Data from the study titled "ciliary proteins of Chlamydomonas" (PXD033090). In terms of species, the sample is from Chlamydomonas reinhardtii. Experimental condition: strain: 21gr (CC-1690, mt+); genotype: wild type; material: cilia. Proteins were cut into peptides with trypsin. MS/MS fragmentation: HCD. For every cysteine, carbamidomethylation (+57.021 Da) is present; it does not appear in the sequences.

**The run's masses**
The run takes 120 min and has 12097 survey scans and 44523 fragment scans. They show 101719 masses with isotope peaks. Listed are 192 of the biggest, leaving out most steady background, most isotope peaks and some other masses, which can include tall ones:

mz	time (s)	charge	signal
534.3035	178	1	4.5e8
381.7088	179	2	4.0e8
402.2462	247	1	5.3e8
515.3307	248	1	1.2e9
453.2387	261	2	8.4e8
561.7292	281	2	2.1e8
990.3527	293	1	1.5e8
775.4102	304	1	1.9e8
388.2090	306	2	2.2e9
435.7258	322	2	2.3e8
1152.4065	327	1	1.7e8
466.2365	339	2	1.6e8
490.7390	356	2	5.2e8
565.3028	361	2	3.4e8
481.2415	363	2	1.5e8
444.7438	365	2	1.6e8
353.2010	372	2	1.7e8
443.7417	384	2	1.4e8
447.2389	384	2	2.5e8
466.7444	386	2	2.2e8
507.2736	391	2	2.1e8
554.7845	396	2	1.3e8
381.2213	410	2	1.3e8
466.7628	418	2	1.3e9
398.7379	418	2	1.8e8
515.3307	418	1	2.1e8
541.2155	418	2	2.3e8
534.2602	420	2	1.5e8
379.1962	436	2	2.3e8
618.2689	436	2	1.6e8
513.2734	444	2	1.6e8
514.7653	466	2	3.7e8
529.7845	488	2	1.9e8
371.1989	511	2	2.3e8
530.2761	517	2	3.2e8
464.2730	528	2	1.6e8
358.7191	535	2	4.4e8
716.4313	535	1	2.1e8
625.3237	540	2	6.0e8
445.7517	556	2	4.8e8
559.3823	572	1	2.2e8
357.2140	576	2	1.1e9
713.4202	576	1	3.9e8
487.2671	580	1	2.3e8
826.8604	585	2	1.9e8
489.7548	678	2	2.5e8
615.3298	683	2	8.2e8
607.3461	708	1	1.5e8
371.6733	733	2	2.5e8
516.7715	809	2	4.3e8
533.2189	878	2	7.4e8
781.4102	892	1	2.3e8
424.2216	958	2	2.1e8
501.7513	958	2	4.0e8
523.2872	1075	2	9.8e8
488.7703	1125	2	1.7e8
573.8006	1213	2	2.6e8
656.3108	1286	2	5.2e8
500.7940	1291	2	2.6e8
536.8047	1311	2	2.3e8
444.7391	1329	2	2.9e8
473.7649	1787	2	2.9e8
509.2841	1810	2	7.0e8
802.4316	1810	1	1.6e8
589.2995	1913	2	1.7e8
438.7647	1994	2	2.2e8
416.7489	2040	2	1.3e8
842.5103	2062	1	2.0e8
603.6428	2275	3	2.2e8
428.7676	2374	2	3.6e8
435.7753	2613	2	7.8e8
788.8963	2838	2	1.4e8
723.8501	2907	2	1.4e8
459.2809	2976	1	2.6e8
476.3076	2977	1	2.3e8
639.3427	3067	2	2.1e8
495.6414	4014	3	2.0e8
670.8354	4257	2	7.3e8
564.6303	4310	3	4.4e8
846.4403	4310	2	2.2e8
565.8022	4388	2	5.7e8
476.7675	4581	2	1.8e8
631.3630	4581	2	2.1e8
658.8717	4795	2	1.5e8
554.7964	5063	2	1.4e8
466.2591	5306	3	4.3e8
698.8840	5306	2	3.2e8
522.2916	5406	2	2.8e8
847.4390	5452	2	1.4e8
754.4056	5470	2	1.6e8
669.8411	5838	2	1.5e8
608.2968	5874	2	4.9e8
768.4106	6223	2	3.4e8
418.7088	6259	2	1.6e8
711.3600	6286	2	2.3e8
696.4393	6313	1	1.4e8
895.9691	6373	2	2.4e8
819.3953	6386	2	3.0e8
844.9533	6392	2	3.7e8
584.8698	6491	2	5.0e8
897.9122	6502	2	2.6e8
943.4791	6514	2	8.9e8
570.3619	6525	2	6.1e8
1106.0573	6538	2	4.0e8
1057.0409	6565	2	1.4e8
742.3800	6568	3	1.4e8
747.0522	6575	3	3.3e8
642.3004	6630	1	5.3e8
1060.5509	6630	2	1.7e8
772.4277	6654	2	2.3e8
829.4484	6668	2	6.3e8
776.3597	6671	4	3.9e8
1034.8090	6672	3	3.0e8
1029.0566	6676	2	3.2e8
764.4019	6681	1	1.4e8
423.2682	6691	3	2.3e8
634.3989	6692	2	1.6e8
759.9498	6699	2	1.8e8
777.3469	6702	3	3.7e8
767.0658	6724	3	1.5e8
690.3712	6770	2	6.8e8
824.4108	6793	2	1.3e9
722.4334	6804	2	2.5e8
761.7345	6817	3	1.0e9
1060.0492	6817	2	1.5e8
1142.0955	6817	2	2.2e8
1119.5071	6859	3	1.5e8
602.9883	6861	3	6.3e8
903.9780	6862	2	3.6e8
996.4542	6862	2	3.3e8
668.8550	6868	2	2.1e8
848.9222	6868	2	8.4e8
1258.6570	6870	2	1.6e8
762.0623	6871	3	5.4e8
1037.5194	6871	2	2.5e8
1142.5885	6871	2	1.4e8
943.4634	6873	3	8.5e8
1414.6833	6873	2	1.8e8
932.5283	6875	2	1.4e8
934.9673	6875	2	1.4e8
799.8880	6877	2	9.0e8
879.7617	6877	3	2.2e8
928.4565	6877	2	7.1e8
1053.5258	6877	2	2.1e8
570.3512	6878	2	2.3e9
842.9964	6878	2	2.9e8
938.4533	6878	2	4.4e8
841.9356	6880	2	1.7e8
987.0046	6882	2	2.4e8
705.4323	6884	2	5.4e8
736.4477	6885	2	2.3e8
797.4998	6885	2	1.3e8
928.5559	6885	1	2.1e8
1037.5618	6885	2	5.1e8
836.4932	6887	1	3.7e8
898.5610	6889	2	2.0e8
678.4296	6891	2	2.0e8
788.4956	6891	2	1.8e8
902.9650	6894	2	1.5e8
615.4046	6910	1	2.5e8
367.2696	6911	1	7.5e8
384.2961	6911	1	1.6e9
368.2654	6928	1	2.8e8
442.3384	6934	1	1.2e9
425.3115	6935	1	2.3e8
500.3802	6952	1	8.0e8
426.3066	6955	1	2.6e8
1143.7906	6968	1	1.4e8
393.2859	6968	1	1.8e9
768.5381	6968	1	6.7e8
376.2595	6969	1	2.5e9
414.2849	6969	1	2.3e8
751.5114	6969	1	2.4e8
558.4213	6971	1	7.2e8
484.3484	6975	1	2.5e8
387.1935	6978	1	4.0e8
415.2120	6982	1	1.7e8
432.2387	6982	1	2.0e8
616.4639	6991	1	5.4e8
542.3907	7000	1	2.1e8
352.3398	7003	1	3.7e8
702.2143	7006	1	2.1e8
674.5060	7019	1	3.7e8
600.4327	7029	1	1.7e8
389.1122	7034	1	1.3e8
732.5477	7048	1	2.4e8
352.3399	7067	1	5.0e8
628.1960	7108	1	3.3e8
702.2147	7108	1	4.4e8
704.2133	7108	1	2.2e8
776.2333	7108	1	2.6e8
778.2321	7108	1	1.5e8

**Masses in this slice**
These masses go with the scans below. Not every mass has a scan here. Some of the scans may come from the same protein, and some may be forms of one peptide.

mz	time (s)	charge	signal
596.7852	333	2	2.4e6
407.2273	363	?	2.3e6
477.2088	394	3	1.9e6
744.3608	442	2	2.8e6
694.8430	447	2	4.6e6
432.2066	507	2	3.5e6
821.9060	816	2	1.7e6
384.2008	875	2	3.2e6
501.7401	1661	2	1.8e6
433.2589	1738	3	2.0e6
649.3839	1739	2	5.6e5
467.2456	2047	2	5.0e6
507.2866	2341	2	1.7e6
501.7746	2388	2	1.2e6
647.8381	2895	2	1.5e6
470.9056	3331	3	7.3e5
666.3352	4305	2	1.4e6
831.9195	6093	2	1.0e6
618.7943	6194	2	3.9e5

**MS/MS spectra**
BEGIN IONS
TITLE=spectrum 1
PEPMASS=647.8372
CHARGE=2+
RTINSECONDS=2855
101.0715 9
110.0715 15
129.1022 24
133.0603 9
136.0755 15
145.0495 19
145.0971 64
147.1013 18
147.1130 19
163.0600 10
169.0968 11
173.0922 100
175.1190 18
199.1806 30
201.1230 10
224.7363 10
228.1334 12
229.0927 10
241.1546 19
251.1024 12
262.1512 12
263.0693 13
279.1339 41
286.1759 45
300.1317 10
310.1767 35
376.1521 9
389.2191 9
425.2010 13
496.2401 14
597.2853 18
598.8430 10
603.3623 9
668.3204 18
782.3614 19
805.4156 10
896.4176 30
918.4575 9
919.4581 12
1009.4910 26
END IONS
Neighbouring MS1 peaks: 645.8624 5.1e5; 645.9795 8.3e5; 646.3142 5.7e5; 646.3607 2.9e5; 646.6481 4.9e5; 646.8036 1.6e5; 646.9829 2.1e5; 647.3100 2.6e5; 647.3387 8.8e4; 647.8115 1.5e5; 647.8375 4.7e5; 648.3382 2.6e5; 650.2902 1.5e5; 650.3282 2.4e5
Suggested sequence: TALLNNATADYK (99%)
From: 1,3-beta-glucan synthase (CHLRE_13g574900v5, A0A2K3CZX6)
Peak assignments: 129.10: y1-H2O, 136.08: imm Y, 145.10: a2, 147.11: y1, 173.09: b2, 228.13: internal-LN, 229.09: internal-NN, 286.18: b3, 300.13: internal-NNA, 310.18: y2, 425.20: y3, 496.24: y4, 597.29: y5, 668.32: y6, 782.36: y7, 896.42: y8, 1009.49: y9

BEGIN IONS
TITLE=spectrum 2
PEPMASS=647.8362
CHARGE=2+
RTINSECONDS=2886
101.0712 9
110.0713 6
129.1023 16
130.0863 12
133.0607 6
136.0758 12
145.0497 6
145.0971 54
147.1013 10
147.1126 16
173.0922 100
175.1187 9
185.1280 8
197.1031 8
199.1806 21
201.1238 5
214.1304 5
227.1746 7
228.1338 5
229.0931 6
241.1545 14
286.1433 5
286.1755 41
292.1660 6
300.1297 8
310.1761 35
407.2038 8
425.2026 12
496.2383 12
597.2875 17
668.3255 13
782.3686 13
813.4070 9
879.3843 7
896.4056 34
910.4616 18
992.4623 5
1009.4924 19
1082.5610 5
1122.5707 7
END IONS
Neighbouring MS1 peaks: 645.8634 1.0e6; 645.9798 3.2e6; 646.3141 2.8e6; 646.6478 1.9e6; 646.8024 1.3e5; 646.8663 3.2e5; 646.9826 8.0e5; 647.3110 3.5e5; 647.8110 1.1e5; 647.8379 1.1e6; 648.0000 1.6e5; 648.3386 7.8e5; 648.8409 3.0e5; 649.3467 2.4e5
Same precursor as scan 1. Shared peaks include that scan's y2, y3, y4, y5, y6, y7, y8 and y9.
Suggested sequence: TALLNNATADYK (99%)
From: 1,3-beta-glucan synthase (CHLRE_13g574900v5, A0A2K3CZX6)
Peak assignments: 129.10: y1-H2O, 130.09: y1-NH3, 136.08: imm Y, 145.10: a2, 147.11: y1, 173.09: b2, 185.13: internal-AL, 199.18: internal-LL-CO, 227.17: internal-LL, 228.13: internal-LN, 229.09: internal-NN, 286.18: b3, 292.17: y2-H2O, 300.13: internal-NNA, 310.18: y2, 425.20: y3, 496.24: y4, 597.29: y5, 668.33: y6, 782.37: y7, 879.38: y8-NH3, 896.41: y8, 992.46: y9-NH3, 1009.49: y9, 1122.57: y10

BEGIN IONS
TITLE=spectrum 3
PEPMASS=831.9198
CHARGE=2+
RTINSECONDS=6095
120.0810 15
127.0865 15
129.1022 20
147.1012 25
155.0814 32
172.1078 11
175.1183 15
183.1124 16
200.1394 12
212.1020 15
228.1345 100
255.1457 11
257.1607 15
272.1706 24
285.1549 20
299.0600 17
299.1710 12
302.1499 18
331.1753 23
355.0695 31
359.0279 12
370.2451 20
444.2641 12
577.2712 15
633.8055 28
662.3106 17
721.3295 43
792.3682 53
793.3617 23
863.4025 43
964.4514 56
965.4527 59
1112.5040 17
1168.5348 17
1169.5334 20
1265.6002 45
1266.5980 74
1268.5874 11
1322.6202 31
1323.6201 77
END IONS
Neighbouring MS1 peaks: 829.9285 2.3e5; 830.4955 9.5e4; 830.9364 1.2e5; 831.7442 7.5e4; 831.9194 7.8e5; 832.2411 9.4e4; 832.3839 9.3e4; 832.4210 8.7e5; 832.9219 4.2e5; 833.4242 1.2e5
Suggested sequence: AGVLGPGFTAAGSSSMPR (99%)
From: 1,3-beta-glucan synthase (CHLRE_13g574900v5, A0A2K3CZX6)
Peak assignments: 120.08: imm F, 127.09: internal-GP-CO, 155.08: internal-GP, 175.12: y1, 200.14: a3, 212.10: internal-GPG, 228.13: b3, 255.15: y2-NH3, 272.17: y2, 302.15: internal-PGF, 577.27: y5, 721.33: y7, 792.37: y8, 863.40: y9, 964.45: y10, 965.45: y10 isotope, 1168.53: y12, 1169.53: y12 isotope, 1265.60: y13, 1322.62: y14

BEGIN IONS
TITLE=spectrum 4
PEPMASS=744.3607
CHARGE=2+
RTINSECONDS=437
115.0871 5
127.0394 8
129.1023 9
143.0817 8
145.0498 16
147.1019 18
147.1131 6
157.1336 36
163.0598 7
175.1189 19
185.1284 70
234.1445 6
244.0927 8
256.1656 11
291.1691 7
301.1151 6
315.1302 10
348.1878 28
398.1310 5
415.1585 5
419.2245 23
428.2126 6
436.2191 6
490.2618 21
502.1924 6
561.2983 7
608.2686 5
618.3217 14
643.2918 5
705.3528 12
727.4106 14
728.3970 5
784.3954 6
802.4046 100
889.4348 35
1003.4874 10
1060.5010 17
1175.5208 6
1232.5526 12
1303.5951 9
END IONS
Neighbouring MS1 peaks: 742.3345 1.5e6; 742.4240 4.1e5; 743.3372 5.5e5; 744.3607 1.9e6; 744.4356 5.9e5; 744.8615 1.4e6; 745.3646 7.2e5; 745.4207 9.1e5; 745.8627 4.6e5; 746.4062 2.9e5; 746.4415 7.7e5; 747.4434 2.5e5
Suggested sequence: IAAGDGNSPSGAAAGGSK (99%)
From: 1,3-beta-glucan synthase (CHLRE_13g574900v5, A0A2K3CZX6)
Peak assignments: 115.09: internal-AA-CO, 129.10: y1-H2O, 143.08: internal-AA, 147.11: y1, 157.13: a2, 185.13: b2, 234.14: y2, 244.09: internal-AGD, 256.17: b3, 291.17: y3, 301.12: internal-AGDG, 315.13: internal-AAGD, 348.19: y4, 419.22: y5, 428.21: b5, 436.22: y11-H2O^2, 490.26: y6, 561.30: y7, 608.27: y15-NH3^2, 618.32: y8, 643.29: y16-H2O^2, 705.35: y9, 784.40: y10-H2O, 802.40: y10, 889.43: y11, 1003.49: y12, 1060.50: y13, 1175.52: y14, 1232.55: y15, 1303.60: y16

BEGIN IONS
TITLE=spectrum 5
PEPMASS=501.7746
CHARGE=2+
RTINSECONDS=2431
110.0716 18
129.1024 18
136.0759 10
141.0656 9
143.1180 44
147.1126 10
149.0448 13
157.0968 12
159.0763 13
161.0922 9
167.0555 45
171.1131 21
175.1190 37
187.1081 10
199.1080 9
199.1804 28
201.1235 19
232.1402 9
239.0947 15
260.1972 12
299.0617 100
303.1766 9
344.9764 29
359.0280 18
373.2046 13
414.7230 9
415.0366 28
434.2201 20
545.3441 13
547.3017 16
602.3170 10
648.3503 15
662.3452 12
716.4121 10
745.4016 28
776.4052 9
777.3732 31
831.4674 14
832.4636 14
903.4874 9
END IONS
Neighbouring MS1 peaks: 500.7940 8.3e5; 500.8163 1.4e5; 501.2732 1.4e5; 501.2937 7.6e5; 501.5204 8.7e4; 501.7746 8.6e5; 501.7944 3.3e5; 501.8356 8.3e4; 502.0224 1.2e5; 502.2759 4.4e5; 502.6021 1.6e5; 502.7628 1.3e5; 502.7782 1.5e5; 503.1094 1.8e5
Suggested sequence: VGTPTLMGAR (99%)
From: 1,3-beta-glucan synthase (CHLRE_13g574900v5, A0A2K3CZX6)
Peak assignments: 129.10: a2, 157.10: b2, 175.12: y1, 303.18: y3, 373.20: y7^2, 414.72: y8-H2O^2, 434.22: y4, 547.30: y5, 648.35: y6, 745.40: y7

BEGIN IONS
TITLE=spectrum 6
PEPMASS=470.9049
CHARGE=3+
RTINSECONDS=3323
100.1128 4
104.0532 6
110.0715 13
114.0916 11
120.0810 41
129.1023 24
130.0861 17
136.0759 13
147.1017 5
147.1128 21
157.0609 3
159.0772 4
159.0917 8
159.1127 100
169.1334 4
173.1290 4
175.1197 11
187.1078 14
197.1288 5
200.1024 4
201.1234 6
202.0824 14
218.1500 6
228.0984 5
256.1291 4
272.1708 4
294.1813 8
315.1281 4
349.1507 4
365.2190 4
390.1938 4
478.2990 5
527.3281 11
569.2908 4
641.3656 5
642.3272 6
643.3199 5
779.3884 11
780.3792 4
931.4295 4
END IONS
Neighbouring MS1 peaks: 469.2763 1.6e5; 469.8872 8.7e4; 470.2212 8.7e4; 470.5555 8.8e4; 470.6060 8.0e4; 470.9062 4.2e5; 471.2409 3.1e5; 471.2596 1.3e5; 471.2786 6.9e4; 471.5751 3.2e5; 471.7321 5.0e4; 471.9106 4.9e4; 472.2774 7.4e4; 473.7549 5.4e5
Suggested sequence: SVSGTSLHSNFFK (99%)
From: 1,3-beta-glucan synthase (CHLRE_13g574900v5, A0A2K3CZX6)
Peak assignments: 110.07: imm H, 120.08: imm F, 129.10: y1-H2O, 130.09: y1-NH3, 147.11: y1, 159.08: internal-GT, 159.11: a2, 173.13: internal-SL-CO, 187.11: b2, 201.12: internal-SL, 202.08: internal-SN, 256.13: b3-H2O, 294.18: y2, 349.15: internal-SNF, 390.19: y6^2, 569.29: y10^2, 642.33: y5, 779.39: y6

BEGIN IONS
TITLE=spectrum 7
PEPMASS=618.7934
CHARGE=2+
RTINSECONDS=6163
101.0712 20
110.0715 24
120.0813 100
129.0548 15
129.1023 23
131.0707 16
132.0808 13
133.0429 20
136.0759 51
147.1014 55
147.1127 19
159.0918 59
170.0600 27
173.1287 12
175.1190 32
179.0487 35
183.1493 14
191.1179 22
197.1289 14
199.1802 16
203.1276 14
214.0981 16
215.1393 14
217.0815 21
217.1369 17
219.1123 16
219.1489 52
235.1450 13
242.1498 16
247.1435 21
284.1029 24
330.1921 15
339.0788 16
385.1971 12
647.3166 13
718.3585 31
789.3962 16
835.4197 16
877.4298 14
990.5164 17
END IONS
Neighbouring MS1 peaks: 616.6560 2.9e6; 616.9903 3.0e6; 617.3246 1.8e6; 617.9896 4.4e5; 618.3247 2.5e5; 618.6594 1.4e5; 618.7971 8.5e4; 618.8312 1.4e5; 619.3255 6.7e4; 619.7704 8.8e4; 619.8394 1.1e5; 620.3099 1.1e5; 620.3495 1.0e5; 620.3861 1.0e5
Suggested sequence: WNAFAQAWDK (60%)
From: 1,3-beta-glucan synthase (CHLRE_13g574900v5, A0A2K3CZX6), if the peptide is right
Peak assignments: 101.07: imm Q, 120.08: imm F, 129.10: y1-H2O, 147.11: y1, 159.09: imm W, 284.10: b2-NH3, 647.32: y5, 718.36: y6

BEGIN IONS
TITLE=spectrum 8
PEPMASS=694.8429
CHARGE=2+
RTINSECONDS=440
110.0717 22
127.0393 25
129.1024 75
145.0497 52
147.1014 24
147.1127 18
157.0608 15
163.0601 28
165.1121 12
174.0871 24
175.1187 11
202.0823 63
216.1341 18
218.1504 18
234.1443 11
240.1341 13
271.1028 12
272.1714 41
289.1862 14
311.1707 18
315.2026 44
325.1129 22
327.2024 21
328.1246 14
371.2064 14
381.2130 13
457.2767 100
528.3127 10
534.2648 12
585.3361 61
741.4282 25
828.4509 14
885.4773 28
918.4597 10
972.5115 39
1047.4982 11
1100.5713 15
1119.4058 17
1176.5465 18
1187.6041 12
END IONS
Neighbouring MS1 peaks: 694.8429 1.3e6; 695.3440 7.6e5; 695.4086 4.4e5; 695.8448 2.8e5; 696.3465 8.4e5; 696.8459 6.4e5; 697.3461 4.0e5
Suggested sequence: NSSGASGSGVGAPAAAK (99%)
From: 1,3-beta-glucan synthase (CHLRE_13g574900v5, A0A2K3CZX6)
Peak assignments: 129.10: y1-H2O, 147.11: y1, 174.09: a2, 202.08: b2, 218.15: y2, 240.13: internal-APA, 271.10: b3-H2O, 289.19: y3, 311.17: internal-APAA, 328.12: b4-H2O, 457.28: y5, 528.31: y6, 585.34: y7, 741.43: y9, 828.45: y10, 885.48: y11, 972.51: y12, 1100.57: y14, 1187.60: y15

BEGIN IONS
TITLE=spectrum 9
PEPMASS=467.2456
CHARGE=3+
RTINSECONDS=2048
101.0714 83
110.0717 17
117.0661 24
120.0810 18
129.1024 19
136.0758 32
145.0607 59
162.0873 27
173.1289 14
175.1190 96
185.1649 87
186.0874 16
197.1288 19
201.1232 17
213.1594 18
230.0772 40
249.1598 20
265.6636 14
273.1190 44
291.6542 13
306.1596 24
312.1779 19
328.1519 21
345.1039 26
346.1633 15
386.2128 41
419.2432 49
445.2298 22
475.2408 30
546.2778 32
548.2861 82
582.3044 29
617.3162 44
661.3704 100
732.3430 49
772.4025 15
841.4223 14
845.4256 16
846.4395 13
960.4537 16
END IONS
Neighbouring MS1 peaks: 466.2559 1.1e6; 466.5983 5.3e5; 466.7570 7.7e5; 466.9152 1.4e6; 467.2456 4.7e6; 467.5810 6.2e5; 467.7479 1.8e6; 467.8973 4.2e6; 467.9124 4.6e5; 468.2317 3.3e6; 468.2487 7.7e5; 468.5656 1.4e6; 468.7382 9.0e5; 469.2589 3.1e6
Suggested sequence: HAHVITSAPFYR selected as M+1 (60%)
From: 1,3-beta-glucan synthase (CHLRE_13g574900v5, A0A2K3CZX6), if the peptide is right
Peak assignments: 110.07: imm H, 120.08: imm F, 136.08: imm Y, 175.12: y1, 291.65: y4^2, 328.15: b3-H2O, 346.16: b3, 445.23: b4, 582.30: y4, 841.42: y7

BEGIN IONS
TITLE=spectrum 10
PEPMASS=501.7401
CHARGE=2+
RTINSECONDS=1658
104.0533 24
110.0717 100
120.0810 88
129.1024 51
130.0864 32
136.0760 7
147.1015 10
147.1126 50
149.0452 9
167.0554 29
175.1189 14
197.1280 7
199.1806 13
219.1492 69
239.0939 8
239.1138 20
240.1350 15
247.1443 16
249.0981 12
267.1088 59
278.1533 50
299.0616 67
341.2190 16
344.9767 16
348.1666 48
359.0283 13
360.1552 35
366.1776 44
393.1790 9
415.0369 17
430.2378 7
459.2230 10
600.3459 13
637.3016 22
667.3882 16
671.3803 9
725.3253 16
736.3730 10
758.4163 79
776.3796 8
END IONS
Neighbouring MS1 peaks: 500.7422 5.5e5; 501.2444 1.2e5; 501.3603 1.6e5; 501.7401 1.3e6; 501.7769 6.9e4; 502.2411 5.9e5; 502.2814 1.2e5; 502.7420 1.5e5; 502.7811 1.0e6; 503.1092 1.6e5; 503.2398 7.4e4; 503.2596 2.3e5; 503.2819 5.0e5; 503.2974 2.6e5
Suggested sequence: HEVPFDMK (99%)
From: 1,3-beta-glucan synthase (CHLRE_13g574900v5, A0A2K3CZX6)
Peak assignments: 104.05: imm M, 110.07: imm H, 120.08: imm F, 129.10: y1-H2O, 130.09: y1-NH3, 147.11: y1, 197.13: internal-VP, 239.11: a2, 249.10: b2-H2O, 267.11: b2, 278.15: y2, 348.17: b3-H2O, 360.16: internal-PFD, 366.18: b3, 393.18: y3, 459.22: internal-VPFD, 637.30: y5, 725.33: b6, 736.37: y6

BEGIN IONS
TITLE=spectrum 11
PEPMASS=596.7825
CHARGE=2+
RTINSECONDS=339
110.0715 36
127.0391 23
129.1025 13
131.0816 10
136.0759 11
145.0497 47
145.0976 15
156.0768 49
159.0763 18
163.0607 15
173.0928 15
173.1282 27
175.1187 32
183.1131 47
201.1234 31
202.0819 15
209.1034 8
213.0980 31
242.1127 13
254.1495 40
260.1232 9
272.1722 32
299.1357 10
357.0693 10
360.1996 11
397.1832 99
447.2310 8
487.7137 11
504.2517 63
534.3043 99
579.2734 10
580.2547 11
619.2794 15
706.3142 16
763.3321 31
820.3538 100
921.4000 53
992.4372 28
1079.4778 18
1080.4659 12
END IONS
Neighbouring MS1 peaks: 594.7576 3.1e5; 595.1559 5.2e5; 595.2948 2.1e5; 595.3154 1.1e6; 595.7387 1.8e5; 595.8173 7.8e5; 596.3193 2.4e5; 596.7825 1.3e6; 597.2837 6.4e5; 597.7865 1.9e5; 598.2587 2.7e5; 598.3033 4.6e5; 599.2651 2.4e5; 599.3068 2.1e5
Suggested sequence: LSATGGSN[Deamidated]GSGGAR (99%)
From: 1,3-beta-glucan synthase (CHLRE_13g574900v5, A0A2K3CZX6)
Peak assignments: 131.08: internal-SA-CO, 145.10: internal-AT-CO, 159.08: internal-SA, 173.09: internal-AT, 173.13: a2, 175.12: y1, 183.11: b2-H2O, 201.12: b2, 202.08: internal-GGS, 242.11: internal-SAT-H2O, 254.15: b3-H2O, 260.12: internal-SAT, 360.20: y4, 447.23: y5, 487.71: y12-H2O^2, 504.25: y6, 619.28: y7, 706.31: y8, 763.33: y9, 820.35: y10, 921.40: y11, 992.44: y12, 1079.48: y13

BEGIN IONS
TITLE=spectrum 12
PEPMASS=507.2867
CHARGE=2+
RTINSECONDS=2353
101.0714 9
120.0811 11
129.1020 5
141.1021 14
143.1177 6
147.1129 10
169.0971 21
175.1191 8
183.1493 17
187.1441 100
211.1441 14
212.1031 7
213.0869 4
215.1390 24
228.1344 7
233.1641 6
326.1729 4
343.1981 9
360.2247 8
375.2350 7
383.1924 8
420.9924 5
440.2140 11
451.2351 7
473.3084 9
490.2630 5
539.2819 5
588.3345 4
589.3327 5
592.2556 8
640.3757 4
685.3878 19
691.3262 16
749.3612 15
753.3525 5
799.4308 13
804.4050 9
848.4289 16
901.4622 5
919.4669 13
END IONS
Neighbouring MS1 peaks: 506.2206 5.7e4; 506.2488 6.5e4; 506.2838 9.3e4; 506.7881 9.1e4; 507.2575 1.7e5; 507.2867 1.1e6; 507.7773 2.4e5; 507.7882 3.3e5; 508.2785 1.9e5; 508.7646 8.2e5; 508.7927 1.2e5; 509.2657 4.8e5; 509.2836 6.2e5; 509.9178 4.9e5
Suggested sequence: TLNPDINVK (99%)
From: 1,3-beta-glucan synthase (CHLRE_13g574900v5, A0A2K3CZX6)
Peak assignments: 129.10: y1-H2O, 147.11: y1, 187.14: a2, 212.10: internal-NP, 213.09: internal-PD, 215.14: b2, 228.13: internal-LN, 326.17: internal-PDI, 343.20: y6^2, 360.22: y3, 440.21: internal-LNPD, 473.31: y4, 539.28: internal-PDINV, 588.33: y5, 685.39: y6, 799.43: y7

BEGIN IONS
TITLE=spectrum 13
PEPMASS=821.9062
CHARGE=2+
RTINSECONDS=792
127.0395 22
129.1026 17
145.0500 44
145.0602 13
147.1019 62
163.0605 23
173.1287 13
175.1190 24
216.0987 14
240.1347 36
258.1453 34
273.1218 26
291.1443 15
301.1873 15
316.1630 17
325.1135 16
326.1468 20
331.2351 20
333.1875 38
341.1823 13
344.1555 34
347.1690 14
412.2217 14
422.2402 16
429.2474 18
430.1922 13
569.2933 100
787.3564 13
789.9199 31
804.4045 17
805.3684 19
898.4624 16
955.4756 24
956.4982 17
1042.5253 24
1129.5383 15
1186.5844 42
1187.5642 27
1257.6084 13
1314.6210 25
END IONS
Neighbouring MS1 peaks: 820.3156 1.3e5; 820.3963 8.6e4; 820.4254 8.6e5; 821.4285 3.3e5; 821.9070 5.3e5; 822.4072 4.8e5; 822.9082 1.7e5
Suggested sequence: LSGAGAGSSGSNKPGPVAE (99%)
From: 1,3-beta-glucan synthase (CHLRE_13g574900v5, A0A2K3CZX6)
Peak assignments: 173.13: a2, 216.10: internal-SGA, 240.13: b3-H2O, 258.15: b3, 273.12: internal-SGAG, 422.24: internal-PGPVA, 569.29: y6, 898.46: y9, 955.48: y10, 1042.53: y11, 1129.54: y12, 1186.58: y13, 1257.61: y14, 1314.62: y15

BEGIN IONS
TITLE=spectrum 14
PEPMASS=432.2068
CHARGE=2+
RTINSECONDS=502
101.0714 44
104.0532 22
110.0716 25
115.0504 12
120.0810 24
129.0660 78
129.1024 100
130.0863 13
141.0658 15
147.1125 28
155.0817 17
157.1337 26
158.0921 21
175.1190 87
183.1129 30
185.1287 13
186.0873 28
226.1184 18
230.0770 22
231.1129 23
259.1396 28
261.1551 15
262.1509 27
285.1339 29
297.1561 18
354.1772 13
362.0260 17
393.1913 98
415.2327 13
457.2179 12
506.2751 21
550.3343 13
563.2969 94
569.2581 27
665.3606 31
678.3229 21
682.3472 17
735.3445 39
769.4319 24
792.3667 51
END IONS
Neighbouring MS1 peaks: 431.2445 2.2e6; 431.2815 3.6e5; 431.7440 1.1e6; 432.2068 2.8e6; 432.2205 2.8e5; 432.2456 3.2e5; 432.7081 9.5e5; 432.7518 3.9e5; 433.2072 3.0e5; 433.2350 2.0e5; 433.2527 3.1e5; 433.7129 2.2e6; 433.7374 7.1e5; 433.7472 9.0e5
Suggested sequence: AGGDGIMSR (99%)
From: 1,3-beta-glucan synthase (CHLRE_13g574900v5, A0A2K3CZX6)
Peak assignments: 101.07: a2, 104.05: imm M, 115.05: internal-GG, 129.07: b2, 158.09: a3, 175.12: y1, 186.09: b3, 230.08: internal-GGD, 262.15: y2, 393.19: y3, 506.28: y4, 563.30: y5, 678.32: y6, 735.34: y7, 792.37: y8

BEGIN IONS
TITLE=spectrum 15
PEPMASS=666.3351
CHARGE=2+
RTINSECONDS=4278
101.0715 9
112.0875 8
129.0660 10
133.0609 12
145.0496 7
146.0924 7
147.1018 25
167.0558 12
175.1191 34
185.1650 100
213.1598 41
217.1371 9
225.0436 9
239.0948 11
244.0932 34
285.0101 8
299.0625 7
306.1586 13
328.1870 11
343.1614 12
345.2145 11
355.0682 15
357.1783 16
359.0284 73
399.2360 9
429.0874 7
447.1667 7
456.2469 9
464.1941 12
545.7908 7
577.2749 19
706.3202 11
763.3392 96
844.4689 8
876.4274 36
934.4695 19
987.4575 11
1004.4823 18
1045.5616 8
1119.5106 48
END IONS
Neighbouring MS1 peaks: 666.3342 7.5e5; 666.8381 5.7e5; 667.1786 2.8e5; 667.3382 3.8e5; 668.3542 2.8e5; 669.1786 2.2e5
Suggested sequence: LVDQLGEICER (99%)
From: 1,3-beta-glucan synthase (CHLRE_13g574900v5, A0A2K3CZX6)
Peak assignments: 101.07: imm Q, 112.09: imm R-NH3, 175.12: y1, 185.17: a2, 213.16: b2, 244.09: internal-DQ, 328.19: b3, 343.16: internal-VDQ, 357.18: internal-DQL, 447.17: y3-NH3, 456.25: b4, 464.19: y3, 577.27: y4, 706.32: y5, 763.34: y6, 876.43: y7, 987.46: y8-NH3, 1004.48: y8, 1119.51: y9

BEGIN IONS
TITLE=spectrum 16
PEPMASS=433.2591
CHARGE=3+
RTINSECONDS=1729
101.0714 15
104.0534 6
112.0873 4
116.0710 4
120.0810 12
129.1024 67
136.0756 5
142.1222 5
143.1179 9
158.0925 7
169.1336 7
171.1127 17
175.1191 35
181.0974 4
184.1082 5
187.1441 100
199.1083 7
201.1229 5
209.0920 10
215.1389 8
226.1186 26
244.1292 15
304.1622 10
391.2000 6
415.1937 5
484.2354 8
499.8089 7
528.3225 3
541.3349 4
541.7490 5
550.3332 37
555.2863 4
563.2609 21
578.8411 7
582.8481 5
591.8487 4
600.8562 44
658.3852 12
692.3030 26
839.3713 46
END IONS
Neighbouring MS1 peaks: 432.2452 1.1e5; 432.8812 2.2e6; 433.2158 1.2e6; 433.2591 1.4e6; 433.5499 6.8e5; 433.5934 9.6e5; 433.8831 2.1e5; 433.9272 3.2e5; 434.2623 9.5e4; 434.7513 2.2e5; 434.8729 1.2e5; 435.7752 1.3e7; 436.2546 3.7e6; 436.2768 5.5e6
Suggested sequence: PTTALRPTTALR (90%)
From: 1,3-beta-glucan synthase (CHLRE_13g574900v5, A0A2K3CZX6)
Peak assignments: 112.09: imm R-NH3, 158.09: y1-NH3, 171.11: a2, 175.12: y1, 181.10: b2-H2O, 199.11: b2, 499.81: y9^2, 550.33: y10^2, 591.85: y11-H2O^2, 600.86: y11^2, 658.39: y6

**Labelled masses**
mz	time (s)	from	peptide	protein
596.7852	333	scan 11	LSATGGSN[Deamidated]GSGGAR	1,3-beta-glucan synthase (A0A2K3CZX6)
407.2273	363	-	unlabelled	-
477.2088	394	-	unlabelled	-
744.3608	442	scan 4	IAAGDGNSPSGAAAGGSK	1,3-beta-glucan synthase (A0A2K3CZX6)
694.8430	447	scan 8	NSSGASGSGVGAPAAAK	1,3-beta-glucan synthase (A0A2K3CZX6)
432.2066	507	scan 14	AGGDGIMSR	1,3-beta-glucan synthase (A0A2K3CZX6)
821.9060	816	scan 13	LSGAGAGSSGSNKPGPVAE	1,3-beta-glucan synthase (A0A2K3CZX6)
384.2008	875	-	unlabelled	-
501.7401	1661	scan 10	HEVPFDMK	1,3-beta-glucan synthase (A0A2K3CZX6)
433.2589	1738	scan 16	PTTALRPTTALR	1,3-beta-glucan synthase (A0A2K3CZX6)
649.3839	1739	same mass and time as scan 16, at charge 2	PTTALRPTTALR	1,3-beta-glucan synthase (A0A2K3CZX6)
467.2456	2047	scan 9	HAHVITSAPFYR selected as M+1 (uncertain)	1,3-beta-glucan synthase (A0A2K3CZX6), if the peptide is right
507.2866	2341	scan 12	TLNPDINVK	1,3-beta-glucan synthase (A0A2K3CZX6)
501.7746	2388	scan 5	VGTPTLMGAR	1,3-beta-glucan synthase (A0A2K3CZX6)
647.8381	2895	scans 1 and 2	TALLNNATADYK	1,3-beta-glucan synthase (A0A2K3CZX6)
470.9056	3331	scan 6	SVSGTSLHSNFFK	1,3-beta-glucan synthase (A0A2K3CZX6)
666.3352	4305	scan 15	LVDQLGEICER	1,3-beta-glucan synthase (A0A2K3CZX6)
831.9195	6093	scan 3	AGVLGPGFTAAGSSSMPR	1,3-beta-glucan synthase (A0A2K3CZX6)
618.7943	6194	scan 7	WNAFAQAWDK (uncertain)	1,3-beta-glucan synthase (A0A2K3CZX6), if the peptide is right

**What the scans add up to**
- Scans 1, 2, 3, 4, 5, 6, 8, 10, 11, 12, 13, 14, 15 and 16: 13 peptides of 1,3-beta-glucan synthase (CHLRE_13g574900v5, A0A2K3CZX6). These scans cover residues 1348-1375, 1596-1612, 1658-1671, 1686-1704, 2016-2028, 2053-2070, 2120-2128, 2254-2265, 2467-2485, 2549-2560 and 2680-2688 of its 3592 residues. Scans 7 and 9 may belong here too.